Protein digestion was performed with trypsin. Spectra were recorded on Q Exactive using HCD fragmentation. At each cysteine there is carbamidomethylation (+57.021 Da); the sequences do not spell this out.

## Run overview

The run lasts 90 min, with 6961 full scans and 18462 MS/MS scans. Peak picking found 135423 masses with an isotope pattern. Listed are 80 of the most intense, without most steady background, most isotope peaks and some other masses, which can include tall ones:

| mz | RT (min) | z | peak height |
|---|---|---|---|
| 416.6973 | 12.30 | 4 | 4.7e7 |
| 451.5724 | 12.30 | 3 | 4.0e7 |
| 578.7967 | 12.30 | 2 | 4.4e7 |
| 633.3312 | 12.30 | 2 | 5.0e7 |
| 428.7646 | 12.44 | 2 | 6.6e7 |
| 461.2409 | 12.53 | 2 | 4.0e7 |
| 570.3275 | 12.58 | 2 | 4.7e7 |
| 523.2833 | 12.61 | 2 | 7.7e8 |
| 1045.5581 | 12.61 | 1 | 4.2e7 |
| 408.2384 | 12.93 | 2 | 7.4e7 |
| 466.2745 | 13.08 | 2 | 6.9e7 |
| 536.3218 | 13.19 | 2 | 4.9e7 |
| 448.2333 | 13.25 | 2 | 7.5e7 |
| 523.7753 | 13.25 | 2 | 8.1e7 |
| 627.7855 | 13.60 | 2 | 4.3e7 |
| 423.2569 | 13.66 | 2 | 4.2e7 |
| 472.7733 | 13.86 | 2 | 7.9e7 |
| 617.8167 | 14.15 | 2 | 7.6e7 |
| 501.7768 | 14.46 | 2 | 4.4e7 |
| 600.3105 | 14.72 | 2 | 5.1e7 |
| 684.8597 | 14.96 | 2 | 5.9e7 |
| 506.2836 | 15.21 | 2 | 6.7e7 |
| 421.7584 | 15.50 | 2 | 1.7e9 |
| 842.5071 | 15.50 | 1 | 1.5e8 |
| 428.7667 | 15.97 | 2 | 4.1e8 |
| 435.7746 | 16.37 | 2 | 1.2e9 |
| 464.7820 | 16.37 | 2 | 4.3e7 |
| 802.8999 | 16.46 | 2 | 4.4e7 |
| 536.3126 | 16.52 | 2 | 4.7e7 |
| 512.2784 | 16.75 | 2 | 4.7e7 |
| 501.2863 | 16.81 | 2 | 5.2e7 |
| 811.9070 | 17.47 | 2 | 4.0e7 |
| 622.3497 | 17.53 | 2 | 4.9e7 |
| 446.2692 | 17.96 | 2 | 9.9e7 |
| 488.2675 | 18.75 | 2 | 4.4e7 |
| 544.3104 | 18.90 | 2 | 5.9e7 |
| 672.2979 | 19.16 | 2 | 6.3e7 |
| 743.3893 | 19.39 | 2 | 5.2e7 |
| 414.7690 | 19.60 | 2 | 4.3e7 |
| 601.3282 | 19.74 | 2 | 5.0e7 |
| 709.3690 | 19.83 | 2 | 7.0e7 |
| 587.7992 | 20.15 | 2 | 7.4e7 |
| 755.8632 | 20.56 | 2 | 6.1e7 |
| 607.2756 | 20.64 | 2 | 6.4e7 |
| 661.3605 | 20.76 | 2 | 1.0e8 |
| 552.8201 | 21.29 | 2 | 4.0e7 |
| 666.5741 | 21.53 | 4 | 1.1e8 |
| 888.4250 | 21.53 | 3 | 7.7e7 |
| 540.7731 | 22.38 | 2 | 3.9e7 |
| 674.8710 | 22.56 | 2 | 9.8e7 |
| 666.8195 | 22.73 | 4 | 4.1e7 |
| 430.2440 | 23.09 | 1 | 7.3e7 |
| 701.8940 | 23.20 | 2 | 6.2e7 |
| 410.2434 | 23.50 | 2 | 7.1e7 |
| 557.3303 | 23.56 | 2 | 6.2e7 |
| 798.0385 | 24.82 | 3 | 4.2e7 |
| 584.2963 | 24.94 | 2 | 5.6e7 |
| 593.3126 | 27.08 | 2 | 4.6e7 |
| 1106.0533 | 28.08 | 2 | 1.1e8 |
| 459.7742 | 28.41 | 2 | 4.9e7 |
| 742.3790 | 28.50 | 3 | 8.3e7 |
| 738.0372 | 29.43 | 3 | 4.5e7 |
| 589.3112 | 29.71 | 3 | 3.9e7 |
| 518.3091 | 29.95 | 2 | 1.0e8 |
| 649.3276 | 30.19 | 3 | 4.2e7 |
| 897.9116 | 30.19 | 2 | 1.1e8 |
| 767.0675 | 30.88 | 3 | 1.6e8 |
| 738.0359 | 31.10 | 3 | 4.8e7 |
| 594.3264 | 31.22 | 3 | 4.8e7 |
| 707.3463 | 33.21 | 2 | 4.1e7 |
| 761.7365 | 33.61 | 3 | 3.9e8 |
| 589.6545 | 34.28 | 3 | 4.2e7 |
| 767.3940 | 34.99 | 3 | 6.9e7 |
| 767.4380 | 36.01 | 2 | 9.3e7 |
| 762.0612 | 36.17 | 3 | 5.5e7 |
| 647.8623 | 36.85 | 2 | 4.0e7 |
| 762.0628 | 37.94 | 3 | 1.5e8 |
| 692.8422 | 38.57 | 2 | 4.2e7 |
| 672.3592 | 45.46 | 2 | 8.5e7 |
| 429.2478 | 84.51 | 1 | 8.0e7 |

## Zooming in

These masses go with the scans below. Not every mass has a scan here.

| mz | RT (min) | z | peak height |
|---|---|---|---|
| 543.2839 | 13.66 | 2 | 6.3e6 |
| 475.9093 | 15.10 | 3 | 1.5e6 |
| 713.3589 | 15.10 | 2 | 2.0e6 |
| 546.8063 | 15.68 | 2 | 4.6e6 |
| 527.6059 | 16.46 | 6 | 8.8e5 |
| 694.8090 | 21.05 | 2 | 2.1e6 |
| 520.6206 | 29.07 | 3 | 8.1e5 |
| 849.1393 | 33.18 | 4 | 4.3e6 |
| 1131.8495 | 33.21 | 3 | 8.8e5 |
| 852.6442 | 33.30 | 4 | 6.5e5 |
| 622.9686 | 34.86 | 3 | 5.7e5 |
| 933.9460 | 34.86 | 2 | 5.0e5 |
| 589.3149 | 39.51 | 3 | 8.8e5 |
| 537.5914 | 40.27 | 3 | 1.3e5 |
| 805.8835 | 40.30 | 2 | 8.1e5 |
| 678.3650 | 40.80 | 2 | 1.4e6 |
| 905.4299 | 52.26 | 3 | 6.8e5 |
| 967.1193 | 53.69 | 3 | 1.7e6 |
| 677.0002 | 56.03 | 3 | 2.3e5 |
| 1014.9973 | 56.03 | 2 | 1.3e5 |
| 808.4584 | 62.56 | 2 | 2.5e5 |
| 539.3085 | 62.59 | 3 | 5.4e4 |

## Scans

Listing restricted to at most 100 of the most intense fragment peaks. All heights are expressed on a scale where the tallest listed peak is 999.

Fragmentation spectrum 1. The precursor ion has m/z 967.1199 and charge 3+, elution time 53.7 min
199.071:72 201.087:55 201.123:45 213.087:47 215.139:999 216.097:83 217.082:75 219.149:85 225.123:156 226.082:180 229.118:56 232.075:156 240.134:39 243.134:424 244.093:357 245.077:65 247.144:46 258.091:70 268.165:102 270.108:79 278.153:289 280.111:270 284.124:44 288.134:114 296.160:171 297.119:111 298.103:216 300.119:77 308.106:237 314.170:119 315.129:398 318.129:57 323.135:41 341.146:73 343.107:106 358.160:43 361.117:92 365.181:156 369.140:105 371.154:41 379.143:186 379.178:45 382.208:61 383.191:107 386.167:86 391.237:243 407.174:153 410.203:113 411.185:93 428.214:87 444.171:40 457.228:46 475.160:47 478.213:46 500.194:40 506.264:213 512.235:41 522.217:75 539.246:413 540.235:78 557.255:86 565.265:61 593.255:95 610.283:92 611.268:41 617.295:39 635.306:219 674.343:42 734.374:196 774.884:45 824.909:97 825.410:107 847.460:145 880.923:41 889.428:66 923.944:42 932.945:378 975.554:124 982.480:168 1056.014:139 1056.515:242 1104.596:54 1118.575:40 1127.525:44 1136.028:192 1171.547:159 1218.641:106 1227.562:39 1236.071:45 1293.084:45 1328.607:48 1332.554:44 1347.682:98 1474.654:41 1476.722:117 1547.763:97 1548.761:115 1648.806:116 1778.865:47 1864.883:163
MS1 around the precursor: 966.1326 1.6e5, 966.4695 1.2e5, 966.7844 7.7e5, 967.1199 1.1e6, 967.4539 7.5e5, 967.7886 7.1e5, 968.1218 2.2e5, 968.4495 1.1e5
Peaks accounted for:
  635.306 y5
  734.374 y6 +V
  847.460 y7 +L
  975.554 y8 +K
  1104.596 y9 +E
  1218.641 y10 +N
  1347.682 y11 +E
  674.343 y11 2+
  1476.722 y12 +E
  1547.763 y13 +A
  1648.806 y14 +T
  824.909 y14 2+
  889.428 y15 2+ +E
  1864.883 y16 +S
  932.945 y16 2+
  982.480 y17 2+ +V
  1056.014 y18 2+ +F
  1136.028 y19 2+ +C
  1171.547 y20 2+ +A
  1236.071 y21 2+ +E
  1293.084 y22 2+ +N
  1328.607 y23 2+ +A
  243.134 b2 +EL
  314.170 b3 +A
  428.214 b4 +N
  557.255 b5 +E
  880.923 y15-NH3 2+
  923.944 y16-H2O 2+
  1127.525 y19-NH3 2+
  1227.562 y21-NH3 2+
  225.123 b2-H2O
  296.160 b3-H2O
  410.203 b4-H2O
  411.185 b4-NH3
  539.246 b5-H2O
  540.235 b5-NH3
  610.283 b6-H2O
  611.268 b6-NH3
  215.139 a2
  199.071 SE-H2O internal
  201.087 EA internal
  216.097 NE-CO internal
  217.082 SE internal
  219.149 FV-CO internal
  226.082 NE-H2O internal
  232.075 AC internal
  244.093 NE internal
  247.144 FV internal
  280.111 CF-CO internal
  297.119 ANE-H2O internal
  300.119 SET-H2O internal
  308.106 CF internal
  315.129 ANE internal
  318.129 SET internal
  343.107 EAC-H2O internal
  361.117 EAC internal
  379.143 ACF internal
  386.167 ANEA internal
  407.174 CFV internal
  444.171 AEEN internal
  475.160 NEAC internal
  825.410 y14 2+ 13C
  1056.515 y18 2+ 13C
  1548.761 y13 13C
Top candidate: ELANEACFVSETAEENEKLVNNLM(ox)K with an M+1 precursor (0.90)

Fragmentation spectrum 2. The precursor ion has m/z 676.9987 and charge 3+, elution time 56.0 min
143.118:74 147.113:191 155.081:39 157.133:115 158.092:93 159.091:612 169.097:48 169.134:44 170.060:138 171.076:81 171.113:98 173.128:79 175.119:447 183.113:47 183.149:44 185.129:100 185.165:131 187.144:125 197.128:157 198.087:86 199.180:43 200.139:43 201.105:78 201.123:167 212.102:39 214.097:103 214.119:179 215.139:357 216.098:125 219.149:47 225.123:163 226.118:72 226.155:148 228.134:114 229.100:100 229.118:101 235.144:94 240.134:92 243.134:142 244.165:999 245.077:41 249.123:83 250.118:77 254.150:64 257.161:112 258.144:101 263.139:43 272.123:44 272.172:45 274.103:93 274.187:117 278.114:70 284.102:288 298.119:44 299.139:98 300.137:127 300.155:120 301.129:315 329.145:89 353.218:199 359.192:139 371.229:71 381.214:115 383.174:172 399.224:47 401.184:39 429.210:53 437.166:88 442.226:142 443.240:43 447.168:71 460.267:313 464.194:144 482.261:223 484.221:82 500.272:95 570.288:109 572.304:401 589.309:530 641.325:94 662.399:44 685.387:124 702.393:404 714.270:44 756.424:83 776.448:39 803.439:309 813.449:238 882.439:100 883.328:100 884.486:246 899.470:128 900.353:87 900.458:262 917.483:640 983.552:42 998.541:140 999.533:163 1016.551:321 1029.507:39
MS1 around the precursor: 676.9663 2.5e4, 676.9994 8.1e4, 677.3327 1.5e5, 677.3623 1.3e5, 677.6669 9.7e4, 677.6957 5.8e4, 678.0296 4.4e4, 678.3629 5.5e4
Peaks accounted for:
  175.119 y1 +R
  274.187 y2 +V
  460.267 y3 +W
  589.309 y4 +E
  702.393 y5 +L
  803.439 y6 +T
  917.483 y7 +N
  1016.551 y8 +V
  301.129 b2 +WN
  464.194 b3 +Y
  900.353 b7
  158.092 y1-NH3
  257.161 y2-NH3
  443.240 y3-NH3
  899.470 y7-H2O
  900.458 y7-NH3
  998.541 y8-H2O
  999.533 y8-NH3
  284.102 b2-NH3
  447.168 b3-NH3
  883.328 b7-NH3
  274.103 SDA internal
  300.155 DAI internal
  399.224 DAIV internal
  429.210 LEW internal
  437.166 YSDA internal
  159.091 W immonium
Top candidate: WNYYSDAIVNTLEWVR (0.99)

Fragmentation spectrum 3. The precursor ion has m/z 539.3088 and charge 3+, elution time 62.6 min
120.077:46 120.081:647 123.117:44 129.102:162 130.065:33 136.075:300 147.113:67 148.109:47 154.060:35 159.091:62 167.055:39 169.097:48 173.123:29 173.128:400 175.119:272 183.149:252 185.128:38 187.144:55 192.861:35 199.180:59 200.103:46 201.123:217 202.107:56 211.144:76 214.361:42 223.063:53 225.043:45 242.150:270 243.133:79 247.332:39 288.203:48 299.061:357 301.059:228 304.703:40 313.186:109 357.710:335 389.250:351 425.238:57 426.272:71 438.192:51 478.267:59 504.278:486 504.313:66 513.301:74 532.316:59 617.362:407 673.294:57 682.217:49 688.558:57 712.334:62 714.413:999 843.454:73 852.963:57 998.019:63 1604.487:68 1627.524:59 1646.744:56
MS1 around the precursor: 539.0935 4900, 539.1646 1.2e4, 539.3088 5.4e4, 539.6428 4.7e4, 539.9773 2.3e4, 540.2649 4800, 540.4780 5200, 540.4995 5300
Peaks accounted for:
  175.119 y1 +R
  288.203 y2 +L
  389.250 y3 +T
  504.278 y4 +D
  617.362 y5 +L
  714.413 y6 +P
  357.710 y6 2+
  843.454 y7 +E
  201.123 b2 +SL
  513.301 b5 +LQA
  425.238 b4-NH3
  173.128 a2
  183.149 PL-CO internal
  200.103 QA internal
  211.144 PL internal
  242.150 LQ internal
  243.133 LE internal
  313.186 LQA internal
  426.272 LLQA internal
  120.081 F immonium
Top candidate: SLLQAFLEPLDTLR (0.99)

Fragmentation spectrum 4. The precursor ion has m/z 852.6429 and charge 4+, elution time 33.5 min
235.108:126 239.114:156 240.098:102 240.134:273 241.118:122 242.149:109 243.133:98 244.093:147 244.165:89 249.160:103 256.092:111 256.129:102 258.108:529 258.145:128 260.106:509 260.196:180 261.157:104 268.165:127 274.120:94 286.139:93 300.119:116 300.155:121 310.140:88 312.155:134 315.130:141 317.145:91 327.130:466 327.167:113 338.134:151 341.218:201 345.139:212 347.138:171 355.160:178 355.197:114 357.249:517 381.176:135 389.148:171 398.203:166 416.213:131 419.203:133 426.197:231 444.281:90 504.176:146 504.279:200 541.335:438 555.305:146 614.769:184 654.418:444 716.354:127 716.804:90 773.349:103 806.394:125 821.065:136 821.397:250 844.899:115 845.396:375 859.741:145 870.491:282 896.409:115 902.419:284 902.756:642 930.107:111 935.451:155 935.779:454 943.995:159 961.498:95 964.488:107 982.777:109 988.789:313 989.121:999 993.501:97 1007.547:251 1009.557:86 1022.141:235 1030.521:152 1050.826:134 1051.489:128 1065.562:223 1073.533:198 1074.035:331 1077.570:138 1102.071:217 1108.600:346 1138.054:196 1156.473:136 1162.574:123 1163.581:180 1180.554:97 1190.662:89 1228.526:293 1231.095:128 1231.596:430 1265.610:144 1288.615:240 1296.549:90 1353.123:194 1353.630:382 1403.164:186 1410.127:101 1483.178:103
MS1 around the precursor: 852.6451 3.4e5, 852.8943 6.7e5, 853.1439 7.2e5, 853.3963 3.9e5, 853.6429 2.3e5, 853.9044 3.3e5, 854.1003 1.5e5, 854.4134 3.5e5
Peaks accounted for:
  260.196 y2 +LK
  357.249 y3 +P
  444.281 y4 +S
  541.335 y5 +P
  654.418 y6 +L
  870.491 y8 +TD
  1007.547 y9 +H
  504.279 y9 2+
  1108.600 y10 +T
  943.995 y16 2+
  1073.533 y19 2+ +SGD
  1138.054 y20 2+ +E
  1231.095 y21 2+ +W
  821.065 y21 3+
  1288.615 y22 2+ +D
  1353.123 y23 2+ +E
  902.419 y23 3+
  935.451 y24 3+ +V
  988.789 y25 3+ +C
  1050.826 y27 3+ +SV
  258.108 b3 +GEA
  345.139 b4 +S
  240.098 b3-H2O
  327.130 b4-H2O
  426.197 b5-H2O
  317.145 a4
  240.134 ASV-H2O internal
  258.145 ASV internal
  347.138 SVC internal
  389.148 CVE internal
  504.176 CVED internal
  821.397 y21 3+ 13C
  902.756 y23 3+ 13C
  935.779 y24 3+ 13C
  989.121 y25 3+ 13C
  1074.035 y19 2+ 13C
  1353.630 y23 2+ 13C
Top candidate: GEASVCVEDWESGDR(me)FTCTVTHTDLPSPLK (0.65); alternatively GEASVCVEDWESGD(me)RFTCTVTHTDLPSPLK (0.20)
Localization is not certain.

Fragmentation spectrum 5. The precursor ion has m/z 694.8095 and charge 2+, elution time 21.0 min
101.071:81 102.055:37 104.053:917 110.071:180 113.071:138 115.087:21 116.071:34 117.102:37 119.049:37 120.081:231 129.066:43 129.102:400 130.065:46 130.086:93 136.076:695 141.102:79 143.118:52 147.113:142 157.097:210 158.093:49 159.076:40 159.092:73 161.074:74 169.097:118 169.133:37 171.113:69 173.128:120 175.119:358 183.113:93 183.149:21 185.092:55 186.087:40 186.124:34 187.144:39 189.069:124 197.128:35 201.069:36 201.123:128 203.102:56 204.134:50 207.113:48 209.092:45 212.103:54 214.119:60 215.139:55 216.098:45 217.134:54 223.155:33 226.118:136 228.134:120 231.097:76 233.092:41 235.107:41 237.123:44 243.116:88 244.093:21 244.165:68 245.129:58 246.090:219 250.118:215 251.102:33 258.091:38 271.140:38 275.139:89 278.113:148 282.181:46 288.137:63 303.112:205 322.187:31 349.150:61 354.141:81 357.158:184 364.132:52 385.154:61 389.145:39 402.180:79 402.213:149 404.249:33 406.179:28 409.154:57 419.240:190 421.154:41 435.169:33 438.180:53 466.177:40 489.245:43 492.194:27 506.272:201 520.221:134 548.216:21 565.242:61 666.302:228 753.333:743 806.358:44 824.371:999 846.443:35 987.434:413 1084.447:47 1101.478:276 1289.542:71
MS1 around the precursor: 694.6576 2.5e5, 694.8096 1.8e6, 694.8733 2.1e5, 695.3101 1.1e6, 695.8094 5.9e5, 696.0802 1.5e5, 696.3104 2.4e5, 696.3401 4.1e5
Peaks accounted for:
  175.119 y1 +R
  322.187 y2 +F
  419.240 y3 +P
  506.272 y4 +S
  666.302 y5 +C
  753.333 y6 +S
  824.371 y7 +A
  987.434 y8 +Y
  1101.478 y9 +N
  1289.542 y11 +GM
  157.097 b2 +VG
  288.137 b3 +M
  402.180 b4 +N
  565.242 b5 +Y
  158.093 y1-NH3
  402.213 y3-NH3
  489.245 y4-NH3
  806.358 y7-H2O
  1084.447 y9-NH3
  385.154 b4-NH3
  548.216 b5-NH3
  129.102 a2
  159.076 AS internal
  161.074 GM-CO internal
  185.092 SP internal
  189.069 GM internal
  207.113 YA-CO internal
  217.134 PF-CO internal
  235.107 YA internal
  245.129 PF internal
  246.090 MN internal
  250.118 NY-CO internal
  278.113 NY internal
  303.112 GMN internal
  349.150 NYA internal
  409.154 MNY internal
  466.177 GMNY internal
  492.194 CSPF internal
  104.053 M immonium
  120.081 F immonium
  136.076 Y immonium
Top candidate: VGMNYASCSPFR (0.99)

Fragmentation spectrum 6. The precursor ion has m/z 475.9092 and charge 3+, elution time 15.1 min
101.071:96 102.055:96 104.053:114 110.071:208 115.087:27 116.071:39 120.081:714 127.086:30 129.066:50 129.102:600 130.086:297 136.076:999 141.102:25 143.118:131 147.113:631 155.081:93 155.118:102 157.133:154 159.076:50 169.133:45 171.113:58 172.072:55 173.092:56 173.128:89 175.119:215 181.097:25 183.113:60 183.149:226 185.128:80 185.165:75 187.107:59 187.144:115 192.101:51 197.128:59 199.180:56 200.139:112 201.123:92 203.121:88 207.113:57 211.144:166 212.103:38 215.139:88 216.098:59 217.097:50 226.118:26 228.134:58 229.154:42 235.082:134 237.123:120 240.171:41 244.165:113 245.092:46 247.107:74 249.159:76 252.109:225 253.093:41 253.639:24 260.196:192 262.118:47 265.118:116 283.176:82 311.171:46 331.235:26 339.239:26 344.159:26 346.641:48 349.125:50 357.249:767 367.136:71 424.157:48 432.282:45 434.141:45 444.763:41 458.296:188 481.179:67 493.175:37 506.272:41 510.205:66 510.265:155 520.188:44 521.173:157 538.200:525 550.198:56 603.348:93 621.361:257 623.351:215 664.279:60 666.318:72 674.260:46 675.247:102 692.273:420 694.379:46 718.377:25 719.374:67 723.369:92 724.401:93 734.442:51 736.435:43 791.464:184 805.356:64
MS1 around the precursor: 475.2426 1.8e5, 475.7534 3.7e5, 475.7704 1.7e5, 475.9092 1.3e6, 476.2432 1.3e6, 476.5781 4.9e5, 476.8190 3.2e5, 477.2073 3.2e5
Peaks accounted for:
  147.113 y1 +K
  260.196 y2 +L
  357.249 y3 +P
  458.296 y4 +T
  621.361 y5 +Y
  734.442 y6 +I
  791.464 y7 +G
  444.763 y8 2+ +P
  252.109 b2 +NH
  367.136 b3 +D
  424.157 b4 +G
  481.179 b5 +G
  538.200 b6 +G
  692.273 b8 +PG
  346.641 b8 2+
  805.356 b9 +I
  129.102 y1-H2O
  130.086 y1-NH3
  339.239 y3-H2O
  603.348 y5-H2O
  235.082 b2-NH3
  349.125 b3-H2O
  520.188 b6-H2O
  521.173 b6-NH3
  674.260 b8-H2O
  675.247 b8-NH3
  510.205 a6
  664.279 a8
  127.086 GP-CO internal
  143.118 GI-CO internal
  155.081 GP internal
  171.113 GI internal
  172.072 GGG internal
  183.149 PL-CO internal
  211.144 PL internal
  212.103 GGP internal
  237.123 YT-CO internal
  247.107 YT-H2O internal
  253.093 HD internal
  265.118 YT internal
  110.071 H immonium
  136.076 Y immonium
Top candidate: NHDGGGPGIYTPLK (0.99)

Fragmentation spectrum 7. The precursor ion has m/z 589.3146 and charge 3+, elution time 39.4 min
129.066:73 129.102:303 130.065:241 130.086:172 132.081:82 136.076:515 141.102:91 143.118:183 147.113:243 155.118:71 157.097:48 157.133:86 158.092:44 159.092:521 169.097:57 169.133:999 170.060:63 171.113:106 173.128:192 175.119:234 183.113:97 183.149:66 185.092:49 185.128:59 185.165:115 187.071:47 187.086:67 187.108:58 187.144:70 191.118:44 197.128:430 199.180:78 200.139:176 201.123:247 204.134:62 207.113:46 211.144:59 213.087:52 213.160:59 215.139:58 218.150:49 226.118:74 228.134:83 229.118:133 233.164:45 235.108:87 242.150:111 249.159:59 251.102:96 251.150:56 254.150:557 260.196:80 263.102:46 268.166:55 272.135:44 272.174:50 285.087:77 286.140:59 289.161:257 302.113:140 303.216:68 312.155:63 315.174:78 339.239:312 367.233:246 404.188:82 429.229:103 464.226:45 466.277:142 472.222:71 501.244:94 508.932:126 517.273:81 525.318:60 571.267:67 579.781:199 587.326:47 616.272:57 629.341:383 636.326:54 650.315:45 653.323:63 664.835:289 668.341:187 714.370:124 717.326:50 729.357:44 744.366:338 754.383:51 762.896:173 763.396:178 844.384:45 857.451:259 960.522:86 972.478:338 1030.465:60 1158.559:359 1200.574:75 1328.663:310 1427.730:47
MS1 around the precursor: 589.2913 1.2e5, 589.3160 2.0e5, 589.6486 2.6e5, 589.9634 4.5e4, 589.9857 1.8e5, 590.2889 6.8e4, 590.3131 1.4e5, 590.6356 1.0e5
Peaks accounted for:
  147.113 y1 +K
  303.216 y2 +R
  466.277 y3 +Y
  629.341 y4 +Y
  315.174 y4 2+
  744.366 y5 +D
  857.451 y6 +L
  429.229 y6 2+
  972.478 y7 +D
  1158.559 y8 +W
  579.781 y8 2+
  636.326 y9 2+ +L
  1328.663 y10 +G
  664.835 y10 2+
  1427.730 y11 +V
  714.370 y11 2+
  762.896 y12 2+ +P
  508.932 y12 3+
  129.066 b2 +AG
  242.150 b3 +L
  129.102 y1-H2O
  130.086 y1-NH3
  571.267 y8-NH3 2+
  754.383 y12-NH3 2+
  254.150 PVG internal
  268.166 GLP internal
  367.233 GLPV internal
  472.222 GLWD internal
  668.341 PVGLWD internal
  136.076 Y immonium
  159.092 W immonium
  763.396 y12 2+ 13C
Top candidate: AGLPVGLWDLDYYRK (0.99)

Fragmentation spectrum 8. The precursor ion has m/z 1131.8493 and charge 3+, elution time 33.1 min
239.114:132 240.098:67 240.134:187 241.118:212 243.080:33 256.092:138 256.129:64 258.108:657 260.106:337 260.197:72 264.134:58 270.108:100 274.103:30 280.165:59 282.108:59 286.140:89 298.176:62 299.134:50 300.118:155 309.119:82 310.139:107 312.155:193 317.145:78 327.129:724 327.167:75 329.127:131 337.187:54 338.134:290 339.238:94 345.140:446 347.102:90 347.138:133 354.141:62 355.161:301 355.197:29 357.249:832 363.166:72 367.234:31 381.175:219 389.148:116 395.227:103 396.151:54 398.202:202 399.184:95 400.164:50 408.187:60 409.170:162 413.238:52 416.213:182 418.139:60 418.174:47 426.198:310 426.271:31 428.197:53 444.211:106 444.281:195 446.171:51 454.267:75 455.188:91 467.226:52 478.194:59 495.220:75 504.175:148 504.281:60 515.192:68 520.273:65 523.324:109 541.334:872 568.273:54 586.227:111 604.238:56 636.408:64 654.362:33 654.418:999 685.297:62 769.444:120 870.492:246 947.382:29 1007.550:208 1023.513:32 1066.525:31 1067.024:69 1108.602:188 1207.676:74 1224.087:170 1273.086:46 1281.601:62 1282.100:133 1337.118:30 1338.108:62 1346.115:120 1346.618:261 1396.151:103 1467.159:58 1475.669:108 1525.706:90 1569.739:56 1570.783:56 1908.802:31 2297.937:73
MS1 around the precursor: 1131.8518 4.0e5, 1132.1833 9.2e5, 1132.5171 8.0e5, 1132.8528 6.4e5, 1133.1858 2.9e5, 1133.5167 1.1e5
Peaks accounted for:
  260.197 y2 +LK
  357.249 y3 +P
  444.281 y4 +S
  541.334 y5 +P
  654.418 y6 +L
  769.444 y7 +D
  870.492 y8 +T
  1007.550 y9 +H
  504.281 y9 2+
  1108.602 y10 +T
  1207.676 y11 +V
  1066.525 y19 2+
  1224.087 y21 2+ +WE
  1281.601 y22 2+ +D
  1346.115 y23 2+ +E
  1475.669 y25 2+ +CV
  258.108 b3 +GEA
  345.140 b4 +S
  444.211 b5 +V
  604.238 b6 +C
  947.382 b9 +VED
  339.238 y3-H2O
  426.271 y4-H2O
  523.324 y5-H2O
  636.408 y6-H2O
  1273.086 y22-NH3 2+
  1337.118 y23-H2O 2+
  1467.159 y25-NH3 2+
  240.098 b3-H2O
  327.129 b4-H2O
  426.198 b5-H2O
  586.227 b6-H2O
  685.297 b7-H2O
  317.145 a4
  416.213 a5
  239.114 TH internal
  256.092 ESG-H2O internal
  260.106 VC internal
  274.103 ESG internal
  280.165 LPS-H2O internal
  298.176 LPS internal
  329.127 SVC-H2O internal
  347.138 SVC internal
  354.141 HTD internal
  389.148 CVE internal
  395.227 LPSP internal
  418.174 ASVC internal
  455.188 THTD internal
  467.226 HTDL internal
  504.175 CVED internal
  1067.024 y19 2+ 13C
  1282.100 y22 2+ 13C
  1346.618 y23 2+ 13C
Top candidate: GEASVCVEDWESGDRFTCTVTHTDLPSPLK (0.99)

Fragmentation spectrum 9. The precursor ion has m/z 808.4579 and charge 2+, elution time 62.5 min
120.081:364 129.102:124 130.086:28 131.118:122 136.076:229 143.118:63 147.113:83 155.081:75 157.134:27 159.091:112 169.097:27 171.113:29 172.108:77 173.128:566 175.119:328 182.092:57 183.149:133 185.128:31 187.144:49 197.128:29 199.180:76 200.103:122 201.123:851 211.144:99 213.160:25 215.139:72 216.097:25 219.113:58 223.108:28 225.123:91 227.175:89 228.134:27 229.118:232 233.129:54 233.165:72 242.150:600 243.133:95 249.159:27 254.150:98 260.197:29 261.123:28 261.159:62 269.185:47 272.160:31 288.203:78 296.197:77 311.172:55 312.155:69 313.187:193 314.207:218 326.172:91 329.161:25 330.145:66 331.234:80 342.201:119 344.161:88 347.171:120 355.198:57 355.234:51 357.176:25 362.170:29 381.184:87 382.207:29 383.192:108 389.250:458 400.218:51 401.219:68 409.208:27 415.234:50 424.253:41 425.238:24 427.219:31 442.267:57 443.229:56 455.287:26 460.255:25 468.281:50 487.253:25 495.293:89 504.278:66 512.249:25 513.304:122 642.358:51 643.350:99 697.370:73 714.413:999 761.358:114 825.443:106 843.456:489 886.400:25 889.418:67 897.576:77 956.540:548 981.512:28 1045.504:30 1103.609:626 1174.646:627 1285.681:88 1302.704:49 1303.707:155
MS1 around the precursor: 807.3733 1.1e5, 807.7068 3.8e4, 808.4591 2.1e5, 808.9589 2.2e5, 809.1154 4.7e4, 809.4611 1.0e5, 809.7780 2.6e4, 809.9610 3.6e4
The same neutral mass as scan 3, at another charge and at about the same time. Recurring here: scan 3's b2, b5, y1, y2, y3, y4, y6 and y7.
Peaks accounted for:
  175.119 y1 +R
  288.203 y2 +L
  389.250 y3 +T
  504.278 y4 +D
  714.413 y6 +PL
  843.456 y7 +E
  956.540 y8 +L
  1103.609 y9 +F
  1174.646 y10 +A
  1302.704 y11 +Q
  201.123 b2 +SL
  314.207 b3 +L
  442.267 b4 +Q
  513.304 b5 +A
  487.253 y4-NH3
  825.443 y7-H2O
  1285.681 y11-NH3
  296.197 b3-H2O
  424.253 b4-H2O
  425.238 b4-NH3
  495.293 b5-H2O
  642.358 b6-H2O
  643.350 b6-NH3
  173.128 a2
  172.108 QA-CO internal
  183.149 PL-CO internal
  187.144 TL-CO internal
  197.128 TL-H2O internal
  199.180 LL-CO internal
  200.103 QA internal
  211.144 PL internal
  215.139 TL internal
  219.113 AF internal
  225.123 LE-H2O internal
  227.175 LL internal
  229.118 LD internal
  233.165 FL-CO internal
  242.150 LQ internal
  243.133 LE internal
  261.159 FL internal
  313.187 LQA internal
  326.172 PLD internal
  347.171 QAF internal
  355.234 LLQ internal
  427.219 PLDT internal
  460.255 LQAF internal
  120.081 F immonium
Top candidate: SLLQAFLEPLDTLR (0.99)

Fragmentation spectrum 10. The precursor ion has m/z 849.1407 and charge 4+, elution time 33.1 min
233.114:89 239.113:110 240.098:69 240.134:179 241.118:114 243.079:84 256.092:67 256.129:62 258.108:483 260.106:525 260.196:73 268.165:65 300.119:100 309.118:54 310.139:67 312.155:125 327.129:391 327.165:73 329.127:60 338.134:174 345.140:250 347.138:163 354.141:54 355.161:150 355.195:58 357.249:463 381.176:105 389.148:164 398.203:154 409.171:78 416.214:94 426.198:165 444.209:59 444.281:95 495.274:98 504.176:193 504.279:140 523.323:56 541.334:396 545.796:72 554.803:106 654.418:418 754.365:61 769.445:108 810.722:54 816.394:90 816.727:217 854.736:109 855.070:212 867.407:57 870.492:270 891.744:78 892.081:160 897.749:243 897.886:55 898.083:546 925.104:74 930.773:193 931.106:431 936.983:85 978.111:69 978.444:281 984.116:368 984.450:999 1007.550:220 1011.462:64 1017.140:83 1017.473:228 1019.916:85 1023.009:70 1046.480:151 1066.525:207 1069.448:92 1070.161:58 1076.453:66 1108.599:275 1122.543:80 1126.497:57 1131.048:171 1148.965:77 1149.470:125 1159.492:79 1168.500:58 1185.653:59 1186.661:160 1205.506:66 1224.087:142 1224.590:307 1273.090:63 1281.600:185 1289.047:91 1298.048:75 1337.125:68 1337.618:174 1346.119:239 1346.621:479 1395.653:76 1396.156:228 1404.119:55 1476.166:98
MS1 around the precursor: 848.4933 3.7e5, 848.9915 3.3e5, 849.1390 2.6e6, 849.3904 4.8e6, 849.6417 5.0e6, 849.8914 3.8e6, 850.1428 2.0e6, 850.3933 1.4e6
The same neutral mass as scan 8, at another charge and at about the same time. Shared peaks include that scan's y8, y9, y9 2+, y10, y19 2+, y21 2+, y22 2+ and y23 2+.
Peaks accounted for:
  260.196 y2 +LK
  357.249 y3 +P
  444.281 y4 +S
  541.334 y5 +P
  654.418 y6 +L
  769.445 y7 +D
  870.492 y8 +T
  1007.550 y9 +H
  504.279 y9 2+
  1108.599 y10 +T
  554.803 y10 2+
  936.983 y16 2+
  1023.009 y18 2+ +GD
  1066.525 y19 2+ +S
  1131.048 y20 2+ +E
  754.365 y20 3+
  1224.087 y21 2+ +W
  816.394 y21 3+
  1281.600 y22 2+ +D
  854.736 y22 3+
  1346.119 y23 2+ +E
  897.749 y23 3+
  1395.653 y24 2+ +V
  930.773 y24 3+
  984.116 y25 3+ +C
  1017.140 y26 3+ +V
  258.108 b3 +GEA
  345.140 b4 +S
  444.209 b5 +V
  523.323 y5-H2O
  495.274 y9-H2O 2+
  545.796 y10-H2O 2+
  1122.543 y20-NH3 2+
  1273.090 y22-NH3 2+
  1337.125 y23-H2O 2+
  1337.618 y23-NH3 2+
  240.098 b3-H2O
  327.129 b4-H2O
  426.198 b5-H2O
  416.214 a5
  239.113 TH internal
  260.106 VC internal
  329.127 SVC-H2O internal
  347.138 SVC internal
  354.141 HTD internal
  389.148 CVE internal
  504.176 CVED internal
  816.727 y21 3+ 13C
  855.070 y22 3+ 13C
  898.083 y23 3+ 13C
  931.106 y24 3+ 13C
  984.450 y25 3+ 13C
  1017.473 y26 3+ 13C
  1224.590 y21 2+ 13C
  1346.621 y23 2+ 13C
  1396.156 y24 2+ 13C
Top candidate: GEASVCVEDWESGDRFTCTVTHTDLPSPLK (0.99)

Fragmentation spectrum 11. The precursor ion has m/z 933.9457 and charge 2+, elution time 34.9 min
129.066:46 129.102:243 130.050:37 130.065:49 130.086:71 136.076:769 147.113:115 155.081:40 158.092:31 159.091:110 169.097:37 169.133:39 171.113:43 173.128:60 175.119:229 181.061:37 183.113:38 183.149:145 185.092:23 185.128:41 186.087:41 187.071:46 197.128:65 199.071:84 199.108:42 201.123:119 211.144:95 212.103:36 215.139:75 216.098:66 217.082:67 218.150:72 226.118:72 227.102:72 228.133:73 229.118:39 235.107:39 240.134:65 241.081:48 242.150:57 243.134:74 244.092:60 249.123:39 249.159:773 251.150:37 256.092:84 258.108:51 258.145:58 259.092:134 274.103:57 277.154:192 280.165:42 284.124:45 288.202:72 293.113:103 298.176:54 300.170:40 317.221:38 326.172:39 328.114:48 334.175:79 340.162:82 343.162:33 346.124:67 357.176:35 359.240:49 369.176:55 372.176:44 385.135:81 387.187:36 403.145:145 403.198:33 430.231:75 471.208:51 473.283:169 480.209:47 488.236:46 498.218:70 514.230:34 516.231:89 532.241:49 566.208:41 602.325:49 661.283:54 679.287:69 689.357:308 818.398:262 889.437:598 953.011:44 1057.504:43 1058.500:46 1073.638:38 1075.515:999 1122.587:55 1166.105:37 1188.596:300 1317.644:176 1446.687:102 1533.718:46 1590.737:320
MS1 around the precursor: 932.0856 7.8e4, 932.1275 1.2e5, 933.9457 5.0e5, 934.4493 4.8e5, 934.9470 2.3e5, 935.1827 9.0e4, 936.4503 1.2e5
Peaks accounted for:
  175.119 y1 +R
  288.202 y2 +I
  359.240 y3 +A
  473.283 y4 +N
  602.325 y5 +E
  689.357 y6 +S
  818.398 y7 +E
  889.437 y8 +A
  1075.515 y9 +W
  1188.596 y10 +I
  1317.644 y11 +E
  1446.687 y12 +E
  1533.718 y13 +S
  1590.737 y14 +G
  277.154 b2 +YI
  334.175 b3 +G
  679.287 b6 +SEE
  158.092 y1-NH3
  1057.504 y9-H2O
  403.198 b4-H2O
  532.241 b5-H2O
  661.283 b6-H2O
  249.159 a2
  171.113 IG internal
  185.128 AI internal
  186.087 NA internal
  199.071 SE-H2O internal
  215.139 EI-CO internal
  216.098 EN-CO internal
  217.082 SE internal
  240.134 IGS-H2O internal
  241.081 EE-H2O internal
  243.134 EI internal
  244.092 EN internal
  256.092 GSE-H2O internal
  258.145 IGS internal
  259.092 EE internal
  274.103 GSE internal
  300.170 IW internal
  328.114 SEE-H2O internal
  346.124 SEE internal
  372.176 EEI internal
  387.187 IGSE internal
  403.145 GSEE internal
  136.076 Y immonium
  159.091 W immonium
  1058.500 y9-H2O 13C
Top candidate: YIGSEEIWAESENAIR (0.99)

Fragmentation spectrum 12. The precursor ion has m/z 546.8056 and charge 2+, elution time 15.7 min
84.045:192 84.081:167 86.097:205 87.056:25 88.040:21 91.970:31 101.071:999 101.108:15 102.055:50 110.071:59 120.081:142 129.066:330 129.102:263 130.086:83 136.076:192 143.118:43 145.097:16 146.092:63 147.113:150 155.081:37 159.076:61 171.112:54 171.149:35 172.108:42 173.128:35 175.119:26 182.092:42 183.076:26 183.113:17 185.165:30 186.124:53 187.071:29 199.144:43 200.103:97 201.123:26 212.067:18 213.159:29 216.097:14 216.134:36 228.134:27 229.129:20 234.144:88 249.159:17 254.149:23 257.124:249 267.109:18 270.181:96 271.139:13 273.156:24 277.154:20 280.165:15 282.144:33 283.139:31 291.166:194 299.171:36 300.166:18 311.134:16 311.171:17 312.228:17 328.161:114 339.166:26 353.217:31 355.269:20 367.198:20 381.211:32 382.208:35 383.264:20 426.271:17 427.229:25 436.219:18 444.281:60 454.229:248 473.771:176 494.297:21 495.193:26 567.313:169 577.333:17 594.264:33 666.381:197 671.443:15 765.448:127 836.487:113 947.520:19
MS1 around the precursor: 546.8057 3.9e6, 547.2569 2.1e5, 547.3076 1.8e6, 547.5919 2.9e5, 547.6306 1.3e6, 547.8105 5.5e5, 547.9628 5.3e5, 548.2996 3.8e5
Peaks accounted for:
  147.113 y1 +K
  234.144 y2 +S
  291.166 y3 +G
  454.229 y4 +Y
  567.313 y5 +L
  666.381 y6 +V
  765.448 y7 +V
  836.487 y8 +A
  129.066 b2 +GA
  257.124 b3 +Q
  328.161 b4 +A
  427.229 b5 +V
  129.102 y1-H2O
  130.086 y1-NH3
  216.134 y2-H2O
  273.156 y3-H2O
  436.219 y4-H2O
  947.520 y9-NH3
  473.771 y9-H2O 2+
  311.134 b4-NH3
  101.071 a2
  229.129 a3
  300.166 a4
  143.118 AV-CO internal
  171.112 AV internal
  171.149 VV-CO internal
  172.108 AQ-CO internal
  185.165 VL-CO internal
  199.144 VV internal
  200.103 AQ internal
  213.159 VL internal
  249.159 LY-CO internal
  270.181 AVV internal
  271.139 AQA internal
  277.154 LY internal
  299.171 QAV internal
  312.228 VVL internal
  383.264 AVVL internal
  84.045 Q-NH3 immonium
  84.081 K-NH3 immonium
  86.097 L/I immonium
  101.108 K immonium
  136.076 Y immonium
Top candidate: GAQAVVLYGSK (0.99)

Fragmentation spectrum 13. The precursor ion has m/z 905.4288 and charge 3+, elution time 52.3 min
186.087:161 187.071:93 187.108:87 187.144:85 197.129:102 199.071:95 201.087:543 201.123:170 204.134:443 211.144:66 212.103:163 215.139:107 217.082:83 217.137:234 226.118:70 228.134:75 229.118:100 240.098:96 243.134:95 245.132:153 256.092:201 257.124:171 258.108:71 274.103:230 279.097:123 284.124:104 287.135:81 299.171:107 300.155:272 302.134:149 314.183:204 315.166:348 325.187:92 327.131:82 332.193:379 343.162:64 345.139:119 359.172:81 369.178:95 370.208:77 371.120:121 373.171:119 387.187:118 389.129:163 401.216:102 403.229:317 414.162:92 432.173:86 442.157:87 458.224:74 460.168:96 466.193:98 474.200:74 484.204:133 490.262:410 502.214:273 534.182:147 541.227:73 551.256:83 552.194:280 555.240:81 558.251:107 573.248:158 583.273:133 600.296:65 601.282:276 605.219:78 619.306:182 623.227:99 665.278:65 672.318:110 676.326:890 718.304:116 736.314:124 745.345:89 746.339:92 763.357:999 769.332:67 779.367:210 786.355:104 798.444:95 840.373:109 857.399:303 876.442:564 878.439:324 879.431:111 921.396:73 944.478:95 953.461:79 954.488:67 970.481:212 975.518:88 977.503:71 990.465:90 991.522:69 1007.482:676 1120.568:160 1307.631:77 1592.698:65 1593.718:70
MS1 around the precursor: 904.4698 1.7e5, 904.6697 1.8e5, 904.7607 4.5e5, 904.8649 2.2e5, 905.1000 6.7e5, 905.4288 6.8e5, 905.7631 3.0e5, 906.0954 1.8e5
Peaks accounted for:
  204.134 y2 +GK
  332.193 y3 +Q
  403.229 y4 +A
  490.262 y5 +S
  619.306 y6 +E
  676.326 y7 +G
  763.357 y8 +S
  876.442 y9 +L
  1007.482 y10 +M
  1120.568 y11 +I
  201.087 b2 +AE
  300.155 b3 +V
  387.187 b4 +S
  502.214 b5 +D
  601.282 b6 +V
  672.318 b7 +A
  786.355 b8 +N
  857.399 b9 +A
  970.481 b10 +I
  1592.698 b16
  187.108 y2-NH3
  314.183 y3-H2O
  315.166 y3-NH3
  745.345 y8-H2O
  369.178 b4-H2O
  484.204 b5-H2O
  583.273 b6-H2O
  769.332 b8-NH3
  840.373 b9-NH3
  953.461 b10-NH3
  186.087 AN internal
  187.071 DA internal
  199.071 TD-H2O internal
  201.123 LS internal
  217.082 TD internal
  217.137 IM-CO internal
  229.118 EV internal
  245.132 IM internal
  256.092 DGT-H2O internal
  257.124 ANA internal
  274.103 DGT internal
  279.097 YD internal
  284.124 VSD-H2O internal
  287.135 SAQ internal
  299.171 NAI internal
  302.134 VSD internal
  345.139 GTDA internal
  370.208 ANAI internal
  373.171 SDVA internal
  389.129 DGTD internal
Top candidate: AEVSDVANAIYDGTDAIMLSGESAQGK with an M+2 precursor (0.99)

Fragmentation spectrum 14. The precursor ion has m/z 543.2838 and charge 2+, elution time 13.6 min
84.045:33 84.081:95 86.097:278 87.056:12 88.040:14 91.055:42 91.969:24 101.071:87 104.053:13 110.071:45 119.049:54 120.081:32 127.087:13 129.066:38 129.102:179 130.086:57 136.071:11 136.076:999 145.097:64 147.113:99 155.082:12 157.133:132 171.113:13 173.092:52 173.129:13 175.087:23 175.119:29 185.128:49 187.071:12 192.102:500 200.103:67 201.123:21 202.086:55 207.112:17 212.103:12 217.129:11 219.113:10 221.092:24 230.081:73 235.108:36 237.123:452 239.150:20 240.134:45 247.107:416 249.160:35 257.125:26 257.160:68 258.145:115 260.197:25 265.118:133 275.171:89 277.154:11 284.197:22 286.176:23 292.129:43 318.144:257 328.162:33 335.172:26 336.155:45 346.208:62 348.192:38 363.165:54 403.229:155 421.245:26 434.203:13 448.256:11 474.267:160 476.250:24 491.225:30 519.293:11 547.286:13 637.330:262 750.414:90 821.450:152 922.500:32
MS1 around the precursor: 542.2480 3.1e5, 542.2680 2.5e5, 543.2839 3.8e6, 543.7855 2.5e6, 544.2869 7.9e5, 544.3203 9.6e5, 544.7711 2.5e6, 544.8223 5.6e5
Peaks accounted for:
  147.113 y1 +K
  275.171 y2 +Q
  346.208 y3 +A
  403.229 y4 +G
  474.267 y5 +A
  637.330 y6 +Y
  750.414 y7 +I
  821.450 y8 +A
  922.500 y9 +T
  265.118 b2 +YT
  336.155 b3 +A
  129.102 y1-H2O
  130.086 y1-NH3
  257.160 y2-H2O
  258.145 y2-NH3
  247.107 b2-H2O
  318.144 b3-H2O
  237.123 a2
  129.066 AG internal
  145.097 TA-CO internal
  155.082 TA-H2O internal
  157.133 AI-CO internal
  173.092 TA internal
  185.128 AI internal
  200.103 AQ internal
  207.112 YA-CO internal
  235.108 YA internal
  249.160 IY-CO internal
  257.125 GAQ internal
  277.154 IY internal
  286.176 TAI internal
  292.129 YAG internal
  328.162 AGAQ internal
  348.192 AIY internal
  363.165 YAGA internal
  84.045 Q-NH3 immonium
  84.081 K-NH3 immonium
  86.097 L/I immonium
  101.071 Q immonium
  136.076 Y immonium
Top candidate: YTAIYAGAQK (0.99)

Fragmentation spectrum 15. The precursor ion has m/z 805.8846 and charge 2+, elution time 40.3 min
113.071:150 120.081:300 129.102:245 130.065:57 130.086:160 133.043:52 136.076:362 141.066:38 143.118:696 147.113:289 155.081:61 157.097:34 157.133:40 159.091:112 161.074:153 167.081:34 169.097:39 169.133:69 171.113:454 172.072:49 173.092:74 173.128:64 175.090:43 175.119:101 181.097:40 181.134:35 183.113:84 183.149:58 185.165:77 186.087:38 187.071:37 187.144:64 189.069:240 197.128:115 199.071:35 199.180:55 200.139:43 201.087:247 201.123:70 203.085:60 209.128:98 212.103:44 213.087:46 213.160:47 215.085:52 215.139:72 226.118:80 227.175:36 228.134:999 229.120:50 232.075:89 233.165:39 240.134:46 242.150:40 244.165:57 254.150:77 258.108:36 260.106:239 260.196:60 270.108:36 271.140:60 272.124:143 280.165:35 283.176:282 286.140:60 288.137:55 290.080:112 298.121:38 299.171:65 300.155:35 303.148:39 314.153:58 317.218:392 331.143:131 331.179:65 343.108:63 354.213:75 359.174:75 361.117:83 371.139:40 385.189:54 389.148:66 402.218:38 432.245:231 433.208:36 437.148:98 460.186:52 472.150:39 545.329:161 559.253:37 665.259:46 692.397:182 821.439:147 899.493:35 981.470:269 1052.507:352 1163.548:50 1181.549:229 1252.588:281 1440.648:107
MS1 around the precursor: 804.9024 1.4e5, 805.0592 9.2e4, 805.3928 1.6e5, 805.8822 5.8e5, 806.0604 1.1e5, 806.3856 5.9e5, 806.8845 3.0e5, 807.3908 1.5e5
Peaks accounted for:
  147.113 y1 +K
  260.196 y2 +I
  317.218 y3 +G
  432.245 y4 +D
  545.329 y5 +L
  692.397 y6 +F
  821.439 y7 +E
  981.470 y8 +C
  1052.507 y9 +A
  1181.549 y10 +E
  1252.588 y11 +A
  1440.648 y13 +GM
  171.113 b2 +AV
  228.134 b3 +G
  359.174 b4 +M
  559.253 b6 +AE
  129.102 y1-H2O
  130.086 y1-NH3
  402.218 y7-H2O 2+
  1163.548 y10-H2O
  143.118 a2
  200.139 a3
  331.179 a4
  157.097 VG internal
  161.074 GM-CO internal
  173.092 AE-CO internal
  175.090 MA-CO internal
  189.069 GM internal
  201.087 AE internal
  201.123 LD-CO internal
  203.085 MA internal
  229.120 LD internal
  232.075 AC internal
  260.106 GMA internal
  272.124 AEA internal
  286.140 LDG internal
  288.137 VGM internal
  290.080 CE internal
  343.108 EAC-H2O internal
  361.117 EAC internal
  389.148 GMAE internal
  433.208 FLDG internal
  437.148 CEF internal
  120.081 F immonium
  133.043 C(cam) immonium
Top candidate: AVGMAEACEFLDGIK (0.99)

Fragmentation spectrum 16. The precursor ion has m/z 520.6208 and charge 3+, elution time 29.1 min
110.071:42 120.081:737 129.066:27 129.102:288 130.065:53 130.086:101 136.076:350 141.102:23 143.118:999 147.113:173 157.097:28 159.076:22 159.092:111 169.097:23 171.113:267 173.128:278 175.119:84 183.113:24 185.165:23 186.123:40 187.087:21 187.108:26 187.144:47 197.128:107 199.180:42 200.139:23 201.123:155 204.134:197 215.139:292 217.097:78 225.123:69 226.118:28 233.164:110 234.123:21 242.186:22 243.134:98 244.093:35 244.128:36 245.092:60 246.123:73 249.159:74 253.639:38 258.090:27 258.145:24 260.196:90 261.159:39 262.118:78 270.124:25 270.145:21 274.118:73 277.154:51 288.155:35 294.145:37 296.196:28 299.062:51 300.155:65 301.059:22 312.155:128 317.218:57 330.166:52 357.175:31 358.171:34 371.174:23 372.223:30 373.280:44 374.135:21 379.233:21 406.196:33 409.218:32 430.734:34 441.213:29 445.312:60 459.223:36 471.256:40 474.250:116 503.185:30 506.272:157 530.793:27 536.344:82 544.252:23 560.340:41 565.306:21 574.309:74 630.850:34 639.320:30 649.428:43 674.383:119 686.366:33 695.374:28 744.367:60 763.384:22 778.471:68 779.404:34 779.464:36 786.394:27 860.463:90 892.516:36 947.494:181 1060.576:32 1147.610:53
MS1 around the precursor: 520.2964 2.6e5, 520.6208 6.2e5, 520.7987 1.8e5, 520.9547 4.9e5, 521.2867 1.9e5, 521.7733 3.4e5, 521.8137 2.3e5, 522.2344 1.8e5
Peaks accounted for:
  147.113 y1 +K
  204.134 y2 +G
  317.218 y3 +I
  445.312 y4 +K
  560.340 y5 +D
  674.383 y6 +N
  860.463 y7 +W
  430.734 y7 2+
  947.494 y8 +S
  474.250 y8 2+
  1060.576 y9 +L
  530.793 y9 2+
  1147.610 y10 +S
  574.309 y10 2+
  630.850 y11 2+ +L
  695.374 y12 2+ +E
  171.113 b2 +GI
  300.155 b3 +E
  129.102 y1-H2O
  130.086 y1-NH3
  186.123 y2-H2O
  187.108 y2-NH3
  565.306 y10-H2O 2+
  686.366 y12-H2O 2+
  143.118 a2
  270.145 SLS-H2O internal
  288.155 SLS internal
  312.155 ELS-H2O internal
  330.166 ELS internal
  358.171 NDK internal
  471.256 NDKI internal
  503.185 SWND internal
  544.252 WNDK internal
  159.092 W immonium
Top candidate: GIELSLSWNDKIGK (0.99)
Probable co-eluting peptide: FNEIYLLK (2+), giving y2 260.196, b2 262.118, y3 373.280, y4 536.344, y5 649.428, y6 778.471, y7 892.516

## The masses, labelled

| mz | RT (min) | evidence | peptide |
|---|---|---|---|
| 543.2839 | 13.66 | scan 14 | YTAIYAGAQK |
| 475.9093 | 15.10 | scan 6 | NHDGGGPGIYTPLK |
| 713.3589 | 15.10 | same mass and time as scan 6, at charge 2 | NHDGGGPGIYTPLK |
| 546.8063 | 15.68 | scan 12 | GAQAVVLYGSK |
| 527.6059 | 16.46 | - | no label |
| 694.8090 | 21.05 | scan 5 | VGMNYASCSPFR |
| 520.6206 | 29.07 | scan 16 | GIELSLSWNDKIGK |
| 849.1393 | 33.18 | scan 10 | GEASVCVEDWESGDRFTCTVTHTDLPSPLK |
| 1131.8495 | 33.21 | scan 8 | GEASVCVEDWESGDRFTCTVTHTDLPSPLK |
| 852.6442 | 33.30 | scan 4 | GEASVCVEDWESGDR(me)FTCTVTHTDLPSPLK (site uncertain) |
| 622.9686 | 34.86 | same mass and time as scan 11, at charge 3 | YIGSEEIWAESENAIR |
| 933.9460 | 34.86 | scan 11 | YIGSEEIWAESENAIR |
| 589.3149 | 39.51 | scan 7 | AGLPVGLWDLDYYRK |
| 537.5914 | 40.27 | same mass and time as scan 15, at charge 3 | AVGMAEACEFLDGIK |
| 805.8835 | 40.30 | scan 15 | AVGMAEACEFLDGIK |
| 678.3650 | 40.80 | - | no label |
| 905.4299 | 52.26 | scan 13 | AEVSDVANAIYDGTDAIMLSGESAQGK with an M+2 precursor |
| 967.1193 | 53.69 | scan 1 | ELANEACFVSETAEENEKLVNNLM(ox)K with an M+1 precursor |
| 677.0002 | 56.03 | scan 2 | WNYYSDAIVNTLEWVR |
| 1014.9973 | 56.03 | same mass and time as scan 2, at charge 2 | WNYYSDAIVNTLEWVR |
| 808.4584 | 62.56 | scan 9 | SLLQAFLEPLDTLR |
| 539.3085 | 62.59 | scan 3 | SLLQAFLEPLDTLR |